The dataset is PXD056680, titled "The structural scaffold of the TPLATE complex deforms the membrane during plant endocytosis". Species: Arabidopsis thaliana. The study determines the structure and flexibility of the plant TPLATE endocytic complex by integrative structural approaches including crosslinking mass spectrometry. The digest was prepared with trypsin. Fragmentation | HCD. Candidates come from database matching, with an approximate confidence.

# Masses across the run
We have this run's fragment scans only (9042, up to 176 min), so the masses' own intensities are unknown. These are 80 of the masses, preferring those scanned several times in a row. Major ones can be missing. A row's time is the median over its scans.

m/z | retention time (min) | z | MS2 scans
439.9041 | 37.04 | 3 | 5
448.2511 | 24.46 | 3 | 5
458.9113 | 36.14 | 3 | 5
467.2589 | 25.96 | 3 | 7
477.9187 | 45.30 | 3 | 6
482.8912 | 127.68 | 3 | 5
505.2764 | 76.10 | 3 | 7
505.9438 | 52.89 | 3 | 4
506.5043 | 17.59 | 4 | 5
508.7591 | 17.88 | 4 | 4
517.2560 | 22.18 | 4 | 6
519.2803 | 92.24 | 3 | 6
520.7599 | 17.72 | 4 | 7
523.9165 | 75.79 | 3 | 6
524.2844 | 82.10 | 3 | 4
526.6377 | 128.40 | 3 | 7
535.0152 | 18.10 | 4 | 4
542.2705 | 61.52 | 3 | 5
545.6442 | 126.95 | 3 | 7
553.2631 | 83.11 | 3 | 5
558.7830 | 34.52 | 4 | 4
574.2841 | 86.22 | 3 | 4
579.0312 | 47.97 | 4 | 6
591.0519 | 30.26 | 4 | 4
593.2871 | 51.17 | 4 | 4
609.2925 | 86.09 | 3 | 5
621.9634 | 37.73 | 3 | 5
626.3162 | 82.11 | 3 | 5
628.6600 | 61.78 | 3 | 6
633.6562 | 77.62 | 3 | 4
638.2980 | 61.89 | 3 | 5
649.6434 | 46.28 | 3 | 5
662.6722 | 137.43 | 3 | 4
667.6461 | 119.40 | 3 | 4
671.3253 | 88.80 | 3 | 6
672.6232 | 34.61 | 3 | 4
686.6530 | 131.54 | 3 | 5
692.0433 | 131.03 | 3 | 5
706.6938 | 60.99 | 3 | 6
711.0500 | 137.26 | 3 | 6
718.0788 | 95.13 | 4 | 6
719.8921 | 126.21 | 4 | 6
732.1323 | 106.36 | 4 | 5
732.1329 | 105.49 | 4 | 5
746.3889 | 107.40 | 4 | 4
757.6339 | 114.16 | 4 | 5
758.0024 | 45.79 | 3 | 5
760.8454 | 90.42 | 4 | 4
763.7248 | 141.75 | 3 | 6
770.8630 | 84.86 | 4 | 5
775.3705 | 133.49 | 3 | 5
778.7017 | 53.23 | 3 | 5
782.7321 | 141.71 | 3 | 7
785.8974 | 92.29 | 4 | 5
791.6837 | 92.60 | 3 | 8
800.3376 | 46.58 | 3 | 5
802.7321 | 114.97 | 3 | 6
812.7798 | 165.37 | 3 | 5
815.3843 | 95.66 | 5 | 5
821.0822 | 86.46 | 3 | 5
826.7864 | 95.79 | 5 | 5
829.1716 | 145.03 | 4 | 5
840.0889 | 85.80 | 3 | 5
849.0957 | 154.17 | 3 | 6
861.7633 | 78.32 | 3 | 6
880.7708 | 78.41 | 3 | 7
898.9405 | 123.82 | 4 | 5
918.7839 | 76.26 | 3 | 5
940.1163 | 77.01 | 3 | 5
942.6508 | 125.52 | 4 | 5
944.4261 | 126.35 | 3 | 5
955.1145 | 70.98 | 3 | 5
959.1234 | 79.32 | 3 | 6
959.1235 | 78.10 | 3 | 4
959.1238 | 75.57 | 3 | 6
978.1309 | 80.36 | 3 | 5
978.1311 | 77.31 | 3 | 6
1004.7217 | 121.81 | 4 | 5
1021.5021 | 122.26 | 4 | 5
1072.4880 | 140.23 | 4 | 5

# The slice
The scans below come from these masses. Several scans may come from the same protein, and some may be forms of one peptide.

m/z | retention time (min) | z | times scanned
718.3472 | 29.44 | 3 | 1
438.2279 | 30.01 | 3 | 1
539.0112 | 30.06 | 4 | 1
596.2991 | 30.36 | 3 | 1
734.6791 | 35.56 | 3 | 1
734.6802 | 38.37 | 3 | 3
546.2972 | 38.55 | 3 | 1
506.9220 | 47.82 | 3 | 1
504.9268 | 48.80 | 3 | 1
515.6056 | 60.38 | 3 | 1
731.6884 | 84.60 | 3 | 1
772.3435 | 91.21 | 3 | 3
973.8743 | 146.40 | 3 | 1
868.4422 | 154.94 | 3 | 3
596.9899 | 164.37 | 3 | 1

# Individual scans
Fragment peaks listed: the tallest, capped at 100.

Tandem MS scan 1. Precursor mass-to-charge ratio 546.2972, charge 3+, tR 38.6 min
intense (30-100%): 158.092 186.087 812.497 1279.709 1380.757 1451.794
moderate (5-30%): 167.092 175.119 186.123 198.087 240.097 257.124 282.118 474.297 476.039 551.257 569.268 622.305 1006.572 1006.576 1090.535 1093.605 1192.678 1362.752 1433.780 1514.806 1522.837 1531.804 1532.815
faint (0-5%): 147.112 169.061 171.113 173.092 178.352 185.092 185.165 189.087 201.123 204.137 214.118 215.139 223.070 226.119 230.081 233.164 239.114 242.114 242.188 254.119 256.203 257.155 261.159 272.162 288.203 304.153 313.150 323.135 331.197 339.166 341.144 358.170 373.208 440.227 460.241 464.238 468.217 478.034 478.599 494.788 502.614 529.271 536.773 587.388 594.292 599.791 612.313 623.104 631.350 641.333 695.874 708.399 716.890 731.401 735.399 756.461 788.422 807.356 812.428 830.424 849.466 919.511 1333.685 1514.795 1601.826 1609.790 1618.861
Sequence: NAATSVSH[+57.0215]PQLSVLR - 90%
Protein: Uncharacterized protein (AXX17_At3g44550, A0A178V8C7)
Fragment ions:
y7: 812.497
y13: 1451.794
y12: 1380.757
a2: 158.092
y11: 1279.709
b2: 186.087
y10: 1192.678
b3: 257.124
y13-H2O: 1433.780
y9: 1093.605
y8: 1006.576
y1: 175.119
SH[+57.0215] internal: 282.118
y12-H2O: 1362.752
y14: 1522.837
y4: 474.297
b3-NH3: 240.097
y8-H2O²⁺: 494.788
b2-NH3: 169.061
y2: 288.203
b4-NH3: 341.144
b4: 358.170
AT internal: 173.092
SVSH[+57.0215] internal: 468.217
y5: 587.388
TS internal: 189.087
b3-H2O: 239.114
y11-H2O²⁺: 631.350
PQ internal: 226.119
LS internal: 201.123

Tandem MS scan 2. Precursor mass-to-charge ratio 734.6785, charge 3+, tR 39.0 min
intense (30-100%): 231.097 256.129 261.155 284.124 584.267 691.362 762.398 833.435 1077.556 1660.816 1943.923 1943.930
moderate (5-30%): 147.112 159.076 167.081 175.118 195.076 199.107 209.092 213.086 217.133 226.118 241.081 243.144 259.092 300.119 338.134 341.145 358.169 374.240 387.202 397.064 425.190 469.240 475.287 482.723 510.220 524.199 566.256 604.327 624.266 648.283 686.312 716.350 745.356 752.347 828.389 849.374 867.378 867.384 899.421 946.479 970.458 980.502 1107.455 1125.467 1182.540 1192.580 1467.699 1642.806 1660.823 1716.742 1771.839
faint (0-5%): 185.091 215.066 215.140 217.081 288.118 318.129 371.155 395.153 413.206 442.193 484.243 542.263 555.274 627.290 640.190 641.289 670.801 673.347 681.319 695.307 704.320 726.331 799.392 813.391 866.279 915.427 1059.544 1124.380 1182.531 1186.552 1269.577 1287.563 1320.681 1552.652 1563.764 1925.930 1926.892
Sequence: EEPE[+57.0215]PENKDPFAASETINK - 75%
Protein: hypothetical protein (AXX17_At5g56720, A0A178UDG0), if the peptide is right
Fragment ions:
y10: 1077.556
y15: 1660.816
PE[+57.0215] internal: 284.124
PE[+57.0215]-CO internal: 256.129
y8: 833.435
y7: 762.398
a2: 231.097
y17: 1943.930
PENKD internal: 584.267
y6: 691.362
y2: 261.155
b2: 259.092
y9: 980.502
b2-H2O: 241.081
y4: 475.287
b3-H2O: 338.134
DP internal: 213.086
b9-H2O: 1107.455
y11: 1192.580
PEN internal: 341.145
PENK internal: 469.240
y3: 374.240
y2-H2O: 243.144
AS internal: 159.076
NKD internal: 358.169
y1: 147.112
y5: 604.327
EPE[+57.0215]P internal: 510.220
y15-H2O: 1642.806
b4-H2O: 524.199
b9: 1125.467
SET-H2O internal: 300.119
PFAA internal: 387.202
SET internal: 318.129
ASE internal: 288.118
PENKDP internal: 681.319
y16-NH3²⁺: 915.427
y17-NH3: 1926.892
y10-H2O: 1059.544
y12: 1320.681
DP-CO internal: 185.091
SE internal: 217.081
y6-H2O: 673.347
y17-H2O: 1925.930
y14: 1563.764
TI internal: 215.140

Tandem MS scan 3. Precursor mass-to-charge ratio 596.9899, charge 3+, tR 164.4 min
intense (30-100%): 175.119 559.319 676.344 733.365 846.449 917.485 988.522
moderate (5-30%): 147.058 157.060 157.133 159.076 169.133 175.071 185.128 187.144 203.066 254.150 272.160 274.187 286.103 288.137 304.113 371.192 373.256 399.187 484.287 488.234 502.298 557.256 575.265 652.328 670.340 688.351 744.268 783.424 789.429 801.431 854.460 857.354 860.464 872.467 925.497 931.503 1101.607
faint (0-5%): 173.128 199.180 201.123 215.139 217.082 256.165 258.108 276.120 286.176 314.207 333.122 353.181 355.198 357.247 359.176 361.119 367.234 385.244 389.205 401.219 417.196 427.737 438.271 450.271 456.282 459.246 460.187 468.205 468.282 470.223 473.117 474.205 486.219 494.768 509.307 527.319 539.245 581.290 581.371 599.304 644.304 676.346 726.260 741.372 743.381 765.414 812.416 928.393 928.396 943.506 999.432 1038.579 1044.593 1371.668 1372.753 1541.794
Sequence: AEEAGFKAIALTVDTPR - 45%
Protein: Glycolate oxidase 3 (GLO5, O49506), if the peptide is right
Fragment ions:
b7: 733.365
b9: 917.485
b10: 988.522
y1: 175.119
y6-H2O: 670.340
b11: 1101.607
y6: 688.351
y7-H2O: 783.424
y8-H2O: 854.460
y9-H2O²⁺: 484.287
y8: 872.467
y7: 801.431
b9²⁺: 459.246
b10²⁺: 494.768
y8-H2O²⁺: 427.737
y10-H2O: 1038.579

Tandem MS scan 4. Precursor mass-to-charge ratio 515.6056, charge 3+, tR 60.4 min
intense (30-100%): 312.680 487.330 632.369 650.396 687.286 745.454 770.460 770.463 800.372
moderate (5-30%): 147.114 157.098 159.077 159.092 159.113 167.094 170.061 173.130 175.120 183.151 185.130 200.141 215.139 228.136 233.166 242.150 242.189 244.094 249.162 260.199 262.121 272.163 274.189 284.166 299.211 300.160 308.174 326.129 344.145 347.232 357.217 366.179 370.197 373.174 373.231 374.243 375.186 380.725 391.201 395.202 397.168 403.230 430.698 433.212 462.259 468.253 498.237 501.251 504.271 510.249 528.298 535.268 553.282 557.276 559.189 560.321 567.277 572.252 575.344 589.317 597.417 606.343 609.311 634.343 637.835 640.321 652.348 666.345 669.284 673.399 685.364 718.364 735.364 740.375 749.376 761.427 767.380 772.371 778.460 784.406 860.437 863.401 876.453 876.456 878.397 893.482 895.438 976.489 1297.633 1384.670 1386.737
Sequence: KPAC[+57.0215]DDIIGLDSLK - 99%
Protein: Translation initiation factor eIF2B subunit gamma (At5g19485, Q1G3F7)
Fragment ions:
y6: 632.369
b7: 800.372
b6: 687.286
y7: 745.454
y2: 260.199
y1: 147.114
b8-H2O: 895.438
y4: 462.259
y6-NH3²⁺: 308.174
y3: 347.232
PAC[+57.0215]DD internal: 559.189
y5: 575.344
y7²⁺: 373.231
GLDS internal: 373.174
a7: 772.371
b6²⁺: 344.145
b5: 572.252
b6-H2O: 669.284
y2-H2O: 242.189

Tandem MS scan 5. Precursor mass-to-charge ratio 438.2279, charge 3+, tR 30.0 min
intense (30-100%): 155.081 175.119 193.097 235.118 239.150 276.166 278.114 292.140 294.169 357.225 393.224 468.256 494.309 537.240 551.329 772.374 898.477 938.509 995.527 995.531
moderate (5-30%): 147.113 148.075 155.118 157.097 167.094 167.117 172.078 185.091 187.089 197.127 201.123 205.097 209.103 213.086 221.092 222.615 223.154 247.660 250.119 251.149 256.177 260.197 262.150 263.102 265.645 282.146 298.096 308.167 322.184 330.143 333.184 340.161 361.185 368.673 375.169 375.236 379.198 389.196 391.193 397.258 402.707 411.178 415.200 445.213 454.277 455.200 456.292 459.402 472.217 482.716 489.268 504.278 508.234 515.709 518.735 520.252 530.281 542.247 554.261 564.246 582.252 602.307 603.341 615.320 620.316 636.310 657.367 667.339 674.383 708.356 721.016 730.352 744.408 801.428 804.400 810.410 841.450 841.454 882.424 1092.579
Sequence: [+57.0215]-YGPPPSYPHLK - 65% / YGPPPSYPH[+57.0215]LK - 15%
Protein: Proline-rich spliceosome-associated (PSP) family protein (At4g21660, A0A1P8B4Y6)
Fragment ions (best match):
a1: 193.097
y4: 494.309
y8: 938.509
b2: 278.114
y7: 841.454
y2: 260.197
y1: 147.113
y10: 1092.579
y5: 657.367
y6: 744.408
y3: 397.258
b1: 221.092
a2: 250.119
b3: 375.169
b4: 472.217
y4²⁺: 247.660

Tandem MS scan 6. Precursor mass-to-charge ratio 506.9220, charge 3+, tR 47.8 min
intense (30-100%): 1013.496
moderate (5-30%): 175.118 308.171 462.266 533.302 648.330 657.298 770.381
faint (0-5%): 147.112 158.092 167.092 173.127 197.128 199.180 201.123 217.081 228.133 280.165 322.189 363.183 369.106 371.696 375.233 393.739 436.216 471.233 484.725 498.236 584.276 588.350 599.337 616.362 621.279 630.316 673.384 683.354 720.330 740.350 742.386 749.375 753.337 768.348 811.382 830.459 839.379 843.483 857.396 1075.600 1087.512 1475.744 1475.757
Sequence: LH[+57.0215]YADLTDASSLR - 50% / [+57.0215]-LHYADLTDASSLR - 25%
Protein: GDP-mannose 4,6 dehydratase 2 (MUR1, P93031), if the peptide is right
Fragment ions (best match):
y6: 648.330
y4: 462.266
y5: 533.302
b5: 657.298
y1: 175.118
b6: 770.381
b2: 308.171
y3: 375.233
y7: 749.375
b3: 471.233
y6-H2O: 630.316
a6: 742.386
y1-NH3: 158.092
b8-H2O²⁺: 484.725
b7²⁺: 436.216

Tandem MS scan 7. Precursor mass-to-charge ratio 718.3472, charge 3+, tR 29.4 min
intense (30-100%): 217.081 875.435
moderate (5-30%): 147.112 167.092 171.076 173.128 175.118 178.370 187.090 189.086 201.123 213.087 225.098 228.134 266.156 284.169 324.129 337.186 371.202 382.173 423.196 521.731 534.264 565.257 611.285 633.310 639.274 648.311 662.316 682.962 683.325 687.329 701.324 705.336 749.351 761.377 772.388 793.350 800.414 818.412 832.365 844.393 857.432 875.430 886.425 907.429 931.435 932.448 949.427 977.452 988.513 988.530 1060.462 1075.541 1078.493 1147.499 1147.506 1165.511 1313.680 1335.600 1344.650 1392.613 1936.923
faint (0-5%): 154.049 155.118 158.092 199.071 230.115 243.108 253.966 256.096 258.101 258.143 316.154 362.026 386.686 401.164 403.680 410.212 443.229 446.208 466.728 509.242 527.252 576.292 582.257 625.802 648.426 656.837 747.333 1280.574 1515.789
Sequence: SEVEH[+57.0215]PGPSTSIGGINYSHK - 60% / SEVE[+57.0215]HPGPSTSIGGINYSHK - 15%
Protein: Uncharacterized protein (AXX17_At3g44550, A0A178V8C7), if the peptide is right
Fragment ions (best match):
y8: 875.435
b2: 217.081
b11: 1165.511
a2: 189.086
y7: 818.412
b11-H2O: 1147.499
b5: 639.274
y5: 648.311
y9: 988.513
y18: 1936.923
SI-CO internal: 173.128
y7-H2O: 800.414
y2: 284.169
y3: 371.202
y4: 534.264
y10: 1075.541
y1: 147.112
b10-H2O: 1060.462
y8-H2O: 857.432
b7: 793.350
IN internal: 228.134
b10: 1078.493
EH[+57.0215] internal: 324.129
SI internal: 201.123
b14: 1392.613
VEH[+57.0215] internal: 423.196
SH internal: 225.098
b13: 1335.600
b2-H2O: 199.071
SIG internal: 258.143
b3: 316.154

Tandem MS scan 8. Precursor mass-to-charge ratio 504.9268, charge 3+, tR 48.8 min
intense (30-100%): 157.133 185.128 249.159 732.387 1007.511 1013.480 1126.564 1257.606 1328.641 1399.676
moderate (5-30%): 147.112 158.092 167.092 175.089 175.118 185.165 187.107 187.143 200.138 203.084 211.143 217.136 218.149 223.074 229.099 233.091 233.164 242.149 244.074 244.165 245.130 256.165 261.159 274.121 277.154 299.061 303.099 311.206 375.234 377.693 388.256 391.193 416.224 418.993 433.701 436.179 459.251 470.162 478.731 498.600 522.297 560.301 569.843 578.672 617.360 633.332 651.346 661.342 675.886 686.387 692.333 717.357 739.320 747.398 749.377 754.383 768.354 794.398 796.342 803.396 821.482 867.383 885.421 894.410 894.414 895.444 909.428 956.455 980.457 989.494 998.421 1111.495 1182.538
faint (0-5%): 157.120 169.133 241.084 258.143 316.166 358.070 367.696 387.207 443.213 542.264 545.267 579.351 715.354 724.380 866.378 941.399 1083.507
Sequence: LAAMLGAMH[+57.0215]GDGIAK - 70%
Protein: hypothetical protein (AXX17_At5g56720, A0A178UDG0), if the peptide is right
Fragment ions:
y10: 1013.480
y11: 1126.564
y13: 1328.641
b2: 185.128
a2: 157.133
y12: 1257.606
y14: 1399.676
y1: 147.112
y2: 218.149
b3: 256.165
AAM internal: 274.121
y7: 754.383
AM internal: 203.084
AM-CO internal: 175.089
y8: 885.421
y6: 560.301
b12: 1182.538
y4: 388.256
y9²⁺: 478.731
ML-CO internal: 217.136
y9: 956.455
LGA internal: 242.149
y7²⁺: 377.693
ML internal: 245.130
y2-H2O: 200.138
AML internal: 316.166
y8²⁺: 443.213
b4: 387.207

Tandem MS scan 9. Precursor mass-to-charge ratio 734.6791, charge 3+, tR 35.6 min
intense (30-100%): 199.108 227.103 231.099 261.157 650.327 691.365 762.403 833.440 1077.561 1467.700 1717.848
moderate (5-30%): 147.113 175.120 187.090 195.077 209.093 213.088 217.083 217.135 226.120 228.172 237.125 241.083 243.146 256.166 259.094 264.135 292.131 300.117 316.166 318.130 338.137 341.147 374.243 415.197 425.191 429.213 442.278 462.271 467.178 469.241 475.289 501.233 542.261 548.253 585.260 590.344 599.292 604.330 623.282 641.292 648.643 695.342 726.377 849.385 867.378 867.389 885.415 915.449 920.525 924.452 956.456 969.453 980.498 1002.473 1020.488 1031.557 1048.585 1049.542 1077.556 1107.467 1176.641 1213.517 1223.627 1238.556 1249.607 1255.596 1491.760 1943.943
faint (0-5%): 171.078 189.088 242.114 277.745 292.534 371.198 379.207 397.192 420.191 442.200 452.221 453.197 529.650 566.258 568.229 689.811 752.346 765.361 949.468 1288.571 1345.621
Sequence: EEPEPENKD[+57.0215]PFAASETINK - 85%
Protein: hypothetical protein (AXX17_At5g56720, A0A178UDG0)
Fragment ions:
y15: 1717.848
y8: 833.440
y7: 762.403
y2: 261.157
a2: 231.099
y6: 691.365
PENKD[+57.0215] internal: 641.292
b2: 259.094
y17: 1943.943
b9-H2O: 1107.467
y4: 475.289
b2-H2O: 241.083
PEN internal: 341.147
y11: 1249.607
y2-H2O: 243.146
PENK internal: 469.241
y3: 374.243
y13: 1491.760
b3-H2O: 338.137
b4-H2O: 467.178
y5: 604.330
y10: 1077.556
PEPENK internal: 695.342
SET internal: 318.130
y1: 147.113
NKD[+57.0215] internal: 415.197
PFA internal: 316.166
EPEP internal: 453.197

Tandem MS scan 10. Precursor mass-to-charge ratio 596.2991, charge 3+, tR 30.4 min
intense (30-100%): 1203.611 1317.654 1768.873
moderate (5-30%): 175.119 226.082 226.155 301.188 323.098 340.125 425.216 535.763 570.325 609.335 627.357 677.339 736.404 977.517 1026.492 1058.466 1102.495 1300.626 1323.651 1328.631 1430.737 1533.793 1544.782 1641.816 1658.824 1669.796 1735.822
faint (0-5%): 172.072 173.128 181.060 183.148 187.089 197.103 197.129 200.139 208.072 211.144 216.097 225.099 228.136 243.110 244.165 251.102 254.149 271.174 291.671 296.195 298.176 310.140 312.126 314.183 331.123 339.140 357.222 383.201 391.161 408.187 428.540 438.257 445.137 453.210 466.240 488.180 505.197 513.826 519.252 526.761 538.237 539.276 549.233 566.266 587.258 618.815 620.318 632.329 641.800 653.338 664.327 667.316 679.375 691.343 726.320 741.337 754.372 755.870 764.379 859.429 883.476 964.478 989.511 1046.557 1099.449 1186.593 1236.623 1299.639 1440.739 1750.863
Sequence: QNNLNPERPDSAYLR - 99%
Protein: Regulator of nonsense transcripts UPF2 (UPF2, F4IUX6)
Fragment ions:
y10: 1203.611
y11: 1317.654
y13: 1544.782
b3-NH3: 340.125
y12: 1430.737
y14: 1658.824
y1: 175.119
y5: 609.335
y8: 977.517
b2-NH3: 226.082
y11-NH3: 1300.626
y10-NH3: 1186.593
y13-NH3²⁺: 764.379
NL-CO internal: 200.139
b4-NH3: 453.210
PER internal: 383.201
b2: 243.110
b2-H2O: 225.099
b3-H2O: 339.140
b5-H2O: 566.266
y2-NH3: 271.174
b13-H2O²⁺: 741.337
NL internal: 228.136
y11-H2O: 1299.639

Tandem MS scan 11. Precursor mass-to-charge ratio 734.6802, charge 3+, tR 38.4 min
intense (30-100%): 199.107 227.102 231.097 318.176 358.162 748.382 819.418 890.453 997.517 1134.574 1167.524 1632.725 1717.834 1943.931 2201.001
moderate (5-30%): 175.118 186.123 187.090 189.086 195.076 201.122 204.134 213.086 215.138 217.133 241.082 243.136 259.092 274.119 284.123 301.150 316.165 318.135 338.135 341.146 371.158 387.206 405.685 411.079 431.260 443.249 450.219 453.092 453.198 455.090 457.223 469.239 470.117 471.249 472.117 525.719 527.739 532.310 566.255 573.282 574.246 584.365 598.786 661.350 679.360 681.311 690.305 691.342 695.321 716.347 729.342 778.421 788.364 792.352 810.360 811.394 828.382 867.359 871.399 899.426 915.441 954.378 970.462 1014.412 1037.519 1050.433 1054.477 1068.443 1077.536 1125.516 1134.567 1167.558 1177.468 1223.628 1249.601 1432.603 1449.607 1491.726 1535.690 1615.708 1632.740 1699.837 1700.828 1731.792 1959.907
Sequence: no confident match

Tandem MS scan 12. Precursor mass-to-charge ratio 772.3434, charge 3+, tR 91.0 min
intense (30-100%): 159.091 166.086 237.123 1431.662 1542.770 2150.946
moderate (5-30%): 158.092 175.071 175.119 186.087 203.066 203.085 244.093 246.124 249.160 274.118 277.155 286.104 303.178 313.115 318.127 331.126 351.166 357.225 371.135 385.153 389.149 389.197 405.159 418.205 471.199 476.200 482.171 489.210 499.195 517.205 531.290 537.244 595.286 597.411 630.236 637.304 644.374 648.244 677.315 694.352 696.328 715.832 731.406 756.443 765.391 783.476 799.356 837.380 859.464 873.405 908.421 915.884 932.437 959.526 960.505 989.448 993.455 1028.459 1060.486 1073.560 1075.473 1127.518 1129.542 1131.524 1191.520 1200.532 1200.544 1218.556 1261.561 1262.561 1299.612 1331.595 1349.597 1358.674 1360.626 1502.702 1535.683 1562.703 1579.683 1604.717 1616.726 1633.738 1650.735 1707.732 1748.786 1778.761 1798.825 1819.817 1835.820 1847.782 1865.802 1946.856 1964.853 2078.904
Sequence: GADSWMAVESHAAEHQASVNAF - 99%
Protein: hypothetical protein (AXX17_At5g56720, A0A178UDG0)
Fragment ions:
y1: 166.086
imm W: 159.091
y2: 237.123
b20: 2078.904
b3: 244.093
a5: 489.210
b4: 331.126
b5-H2O: 499.195
b18: 1865.802
b18-H2O: 1847.782
y16-NH3: 1650.735
b17: 1778.761
b21²⁺: 1075.473
b16: 1707.732
b19-H2O: 1946.856
DSW-H2O internal: 371.135
b15: 1579.683
b4-H2O: 313.115
b5: 517.205
DSW internal: 389.149
y17: 1798.825
b19: 1964.853
b6: 648.244
b6-H2O: 630.236
y3: 351.166
SWMA internal: 476.200
SWM internal: 405.159
y11-NH3: 1127.518

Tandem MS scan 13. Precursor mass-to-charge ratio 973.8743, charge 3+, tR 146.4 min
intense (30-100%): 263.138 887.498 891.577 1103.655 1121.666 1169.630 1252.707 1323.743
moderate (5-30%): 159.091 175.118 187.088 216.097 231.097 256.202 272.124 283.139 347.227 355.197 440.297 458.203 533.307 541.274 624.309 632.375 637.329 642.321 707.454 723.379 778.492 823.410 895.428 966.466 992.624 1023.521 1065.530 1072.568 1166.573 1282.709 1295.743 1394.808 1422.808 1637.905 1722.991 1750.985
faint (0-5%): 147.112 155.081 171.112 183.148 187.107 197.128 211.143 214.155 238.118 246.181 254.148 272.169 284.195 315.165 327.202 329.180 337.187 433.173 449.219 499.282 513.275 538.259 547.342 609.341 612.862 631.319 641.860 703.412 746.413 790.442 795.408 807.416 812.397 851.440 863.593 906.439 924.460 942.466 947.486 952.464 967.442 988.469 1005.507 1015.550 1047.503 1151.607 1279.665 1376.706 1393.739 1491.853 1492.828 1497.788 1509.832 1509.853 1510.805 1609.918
Sequence: [+57.0215]-ILRPGLAITEMAVSQLPGQPSAVWTVK - 85%
Protein: Spliceosome-associated protein 130 A (SAP130A, P0DKL4)
Fragment ions:
y11: 1169.630
b10: 1121.666
b12: 1323.743
b10-H2O: 1103.655
y8: 887.498
b11: 1252.707
b8: 891.577
b16: 1750.985
PGQ internal: 283.139
b9: 992.624
b13: 1422.808
y4: 533.307
imm W: 159.091
a16: 1722.991
b7: 778.492
b3: 440.297
y12: 1282.709
PSAV internal: 355.197
SQ internal: 216.097
a13: 1394.808
b15: 1637.905
y10: 1072.568
a12: 1295.743
y5: 632.375
a2: 256.202
y3: 347.227
PSAVW internal: 541.274
b6: 707.454
PSAVWT internal: 642.321
TE internal: 231.097
y1: 147.112
PGQPSA internal: 538.259
b14-NH3: 1492.828
y14: 1497.788
TEMA internal: 433.173
b1: 171.112
b14: 1509.853
b14-H2O²⁺: 746.413
y2: 246.181
b2: 284.195
PG internal: 155.081
y13-NH3: 1393.739
y11-H2O: 1151.607
y12²⁺: 641.860
y7: 790.442
y9: 1015.550
LP-CO internal: 183.148
SQL internal: 329.180
VS internal: 187.107
y6: 703.412
VSQ internal: 315.165
LP internal: 211.143

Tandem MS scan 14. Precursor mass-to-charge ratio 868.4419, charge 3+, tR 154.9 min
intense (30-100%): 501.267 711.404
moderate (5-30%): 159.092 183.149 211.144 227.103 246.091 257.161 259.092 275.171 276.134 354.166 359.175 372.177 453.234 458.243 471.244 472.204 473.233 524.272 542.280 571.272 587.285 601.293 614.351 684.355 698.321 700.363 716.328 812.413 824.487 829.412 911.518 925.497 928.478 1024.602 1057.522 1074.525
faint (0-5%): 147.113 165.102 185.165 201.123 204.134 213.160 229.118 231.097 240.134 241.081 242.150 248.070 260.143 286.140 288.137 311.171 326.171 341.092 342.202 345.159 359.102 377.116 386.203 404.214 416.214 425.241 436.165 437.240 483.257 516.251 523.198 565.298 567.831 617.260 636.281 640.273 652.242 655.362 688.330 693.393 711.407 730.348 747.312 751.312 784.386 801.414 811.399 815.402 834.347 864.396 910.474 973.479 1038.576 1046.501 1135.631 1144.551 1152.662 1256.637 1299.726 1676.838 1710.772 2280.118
Sequence: GTFLNLNLQASVSQELSQISGPDGK - 85%
Protein: DNA polymerase zeta catalytic subunit (REV3, Q766Z3)
Fragment ions:
y10²⁺: 501.267
y5: 473.233
y2: 204.134
y4: 416.214
y8: 801.414
b3-H2O: 288.137
y8-NH3: 784.386
y1: 147.113

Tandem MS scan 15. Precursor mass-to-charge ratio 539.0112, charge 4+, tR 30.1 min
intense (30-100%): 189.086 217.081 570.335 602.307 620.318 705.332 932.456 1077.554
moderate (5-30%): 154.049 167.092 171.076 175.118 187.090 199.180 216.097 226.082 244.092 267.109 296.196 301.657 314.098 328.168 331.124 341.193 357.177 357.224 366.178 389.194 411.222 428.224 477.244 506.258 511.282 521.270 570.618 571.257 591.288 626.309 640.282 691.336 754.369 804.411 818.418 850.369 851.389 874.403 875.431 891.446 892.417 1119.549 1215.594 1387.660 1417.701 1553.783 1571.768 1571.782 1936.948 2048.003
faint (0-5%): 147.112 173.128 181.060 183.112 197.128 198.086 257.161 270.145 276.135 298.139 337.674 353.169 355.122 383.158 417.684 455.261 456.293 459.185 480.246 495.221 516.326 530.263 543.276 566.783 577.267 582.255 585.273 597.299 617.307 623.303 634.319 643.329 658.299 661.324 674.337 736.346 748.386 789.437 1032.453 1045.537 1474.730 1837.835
Sequence: SEVEHPGPSTSIGGINYSH[+57.0215]K - 90%
Protein: Uncharacterized protein (AXX17_At3g44550, A0A178V8C7)
Fragment ions:
y8: 932.456
a2: 189.086
b2: 217.081
y5: 705.332
y18: 1936.948
y7: 875.431
VEH internal: 366.178
y3: 428.224
y4: 591.288
y19-H2O: 2048.003
y15-H2O: 1553.783
y2: 341.193
y13: 1417.701
HPGP internal: 389.194
y6: 818.418
y11-H2O: 1215.594
y15: 1571.782
PSTSIG internal: 543.276
b3-H2O: 298.139
y11²⁺: 617.307
EVEH internal: 495.221
y1: 147.112
y9: 1045.537
b5: 582.255
y10²⁺: 566.783
y14: 1474.730
y5²⁺: 353.169

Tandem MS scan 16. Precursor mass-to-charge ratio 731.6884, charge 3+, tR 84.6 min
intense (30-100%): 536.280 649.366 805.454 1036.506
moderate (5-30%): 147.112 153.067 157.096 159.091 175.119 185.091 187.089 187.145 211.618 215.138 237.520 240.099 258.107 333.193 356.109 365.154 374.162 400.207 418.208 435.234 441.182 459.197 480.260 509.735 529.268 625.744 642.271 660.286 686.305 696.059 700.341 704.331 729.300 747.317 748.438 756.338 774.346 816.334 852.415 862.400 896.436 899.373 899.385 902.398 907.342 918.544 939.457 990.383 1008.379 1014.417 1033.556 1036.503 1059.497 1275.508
Sequence: LTANDC[+57.0215]VQEEDIGVITPYR - 99%
Protein: Probable RNA helicase SDE3 (SDE3, Q8GYD9)
Fragment ions:
y7: 805.454
y5: 649.366
y4: 536.280
y3: 435.234
b11: 1275.508
y1: 175.119
y6: 748.438
y3-NH3: 418.208
b2: 215.138
y9: 1033.556
y8: 918.544
b7-H2O: 756.338
b9-NH3: 1014.417
b7: 774.346
b8: 902.398
QE internal: 258.107
a2: 187.145
GV internal: 157.096
QE-H2O internal: 240.099

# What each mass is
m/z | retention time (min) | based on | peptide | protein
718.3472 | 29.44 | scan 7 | SEVEH[+57.0215]PGPSTSIGGINYSHK (uncertain) | Uncharacterized protein (A0A178V8C7), if the peptide is right
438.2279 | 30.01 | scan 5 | [+57.0215]-YGPPPSYPHLK (site uncertain) | Proline-rich spliceosome-associated (PSP) family protein (A0A1P8B4Y6)
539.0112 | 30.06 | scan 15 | SEVEHPGPSTSIGGINYSH[+57.0215]K | Uncharacterized protein (A0A178V8C7)
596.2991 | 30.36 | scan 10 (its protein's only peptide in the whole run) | QNNLNPERPDSAYLR | UPF2 (rests on one peptide)
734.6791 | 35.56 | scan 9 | EEPEPENKD[+57.0215]PFAASETINK | hypothetical protein (A0A178UDG0)
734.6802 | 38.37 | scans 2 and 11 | EEPE[+57.0215]PENKDPFAASETINK (uncertain) | hypothetical protein (A0A178UDG0), if the peptide is right
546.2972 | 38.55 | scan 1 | NAATSVSH[+57.0215]PQLSVLR | Uncharacterized protein (A0A178V8C7)
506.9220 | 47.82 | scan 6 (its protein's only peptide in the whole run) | LH[+57.0215]YADLTDASSLR (uncertain) | MUR1, if the peptide is right (rests on one peptide)
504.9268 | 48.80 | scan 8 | LAAMLGAMH[+57.0215]GDGIAK (uncertain) | hypothetical protein (A0A178UDG0), if the peptide is right
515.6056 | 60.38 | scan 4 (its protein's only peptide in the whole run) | KPAC[+57.0215]DDIIGLDSLK | Translation initiation factor eIF2B subunit gamma (Q1G3F7) (rests on one peptide)
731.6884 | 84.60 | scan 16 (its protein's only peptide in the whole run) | LTANDC[+57.0215]VQEEDIGVITPYR | SDE3 (rests on one peptide)
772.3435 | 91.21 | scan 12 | GADSWMAVESHAAEHQASVNAF | hypothetical protein (A0A178UDG0)
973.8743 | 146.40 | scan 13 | [+57.0215]-ILRPGLAITEMAVSQLPGQPSAVWTVK | SAP130A
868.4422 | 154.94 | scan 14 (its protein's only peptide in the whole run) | GTFLNLNLQASVSQELSQISGPDGK | REV3 (rests on one peptide)
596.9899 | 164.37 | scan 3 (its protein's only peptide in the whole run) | AEEAGFKAIALTVDTPR (only a guess) | GLO5, if the peptide is right (rests on one peptide)

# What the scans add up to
- Scans 1 and 15: 2 peptides of Uncharacterized protein (AXX17_At3g44550, A0A178V8C7). These scans cover residues 846-865 and 1281-1295 of its 2221 residues. Scan 7 may belong here too.
- Scans 9 and 12: 2 peptides of hypothetical protein (AXX17_At5g56720, A0A178UDG0). These scans cover residues 208-229 and 263-281 of its 646 residues. Scans 2 and 8 may belong here too.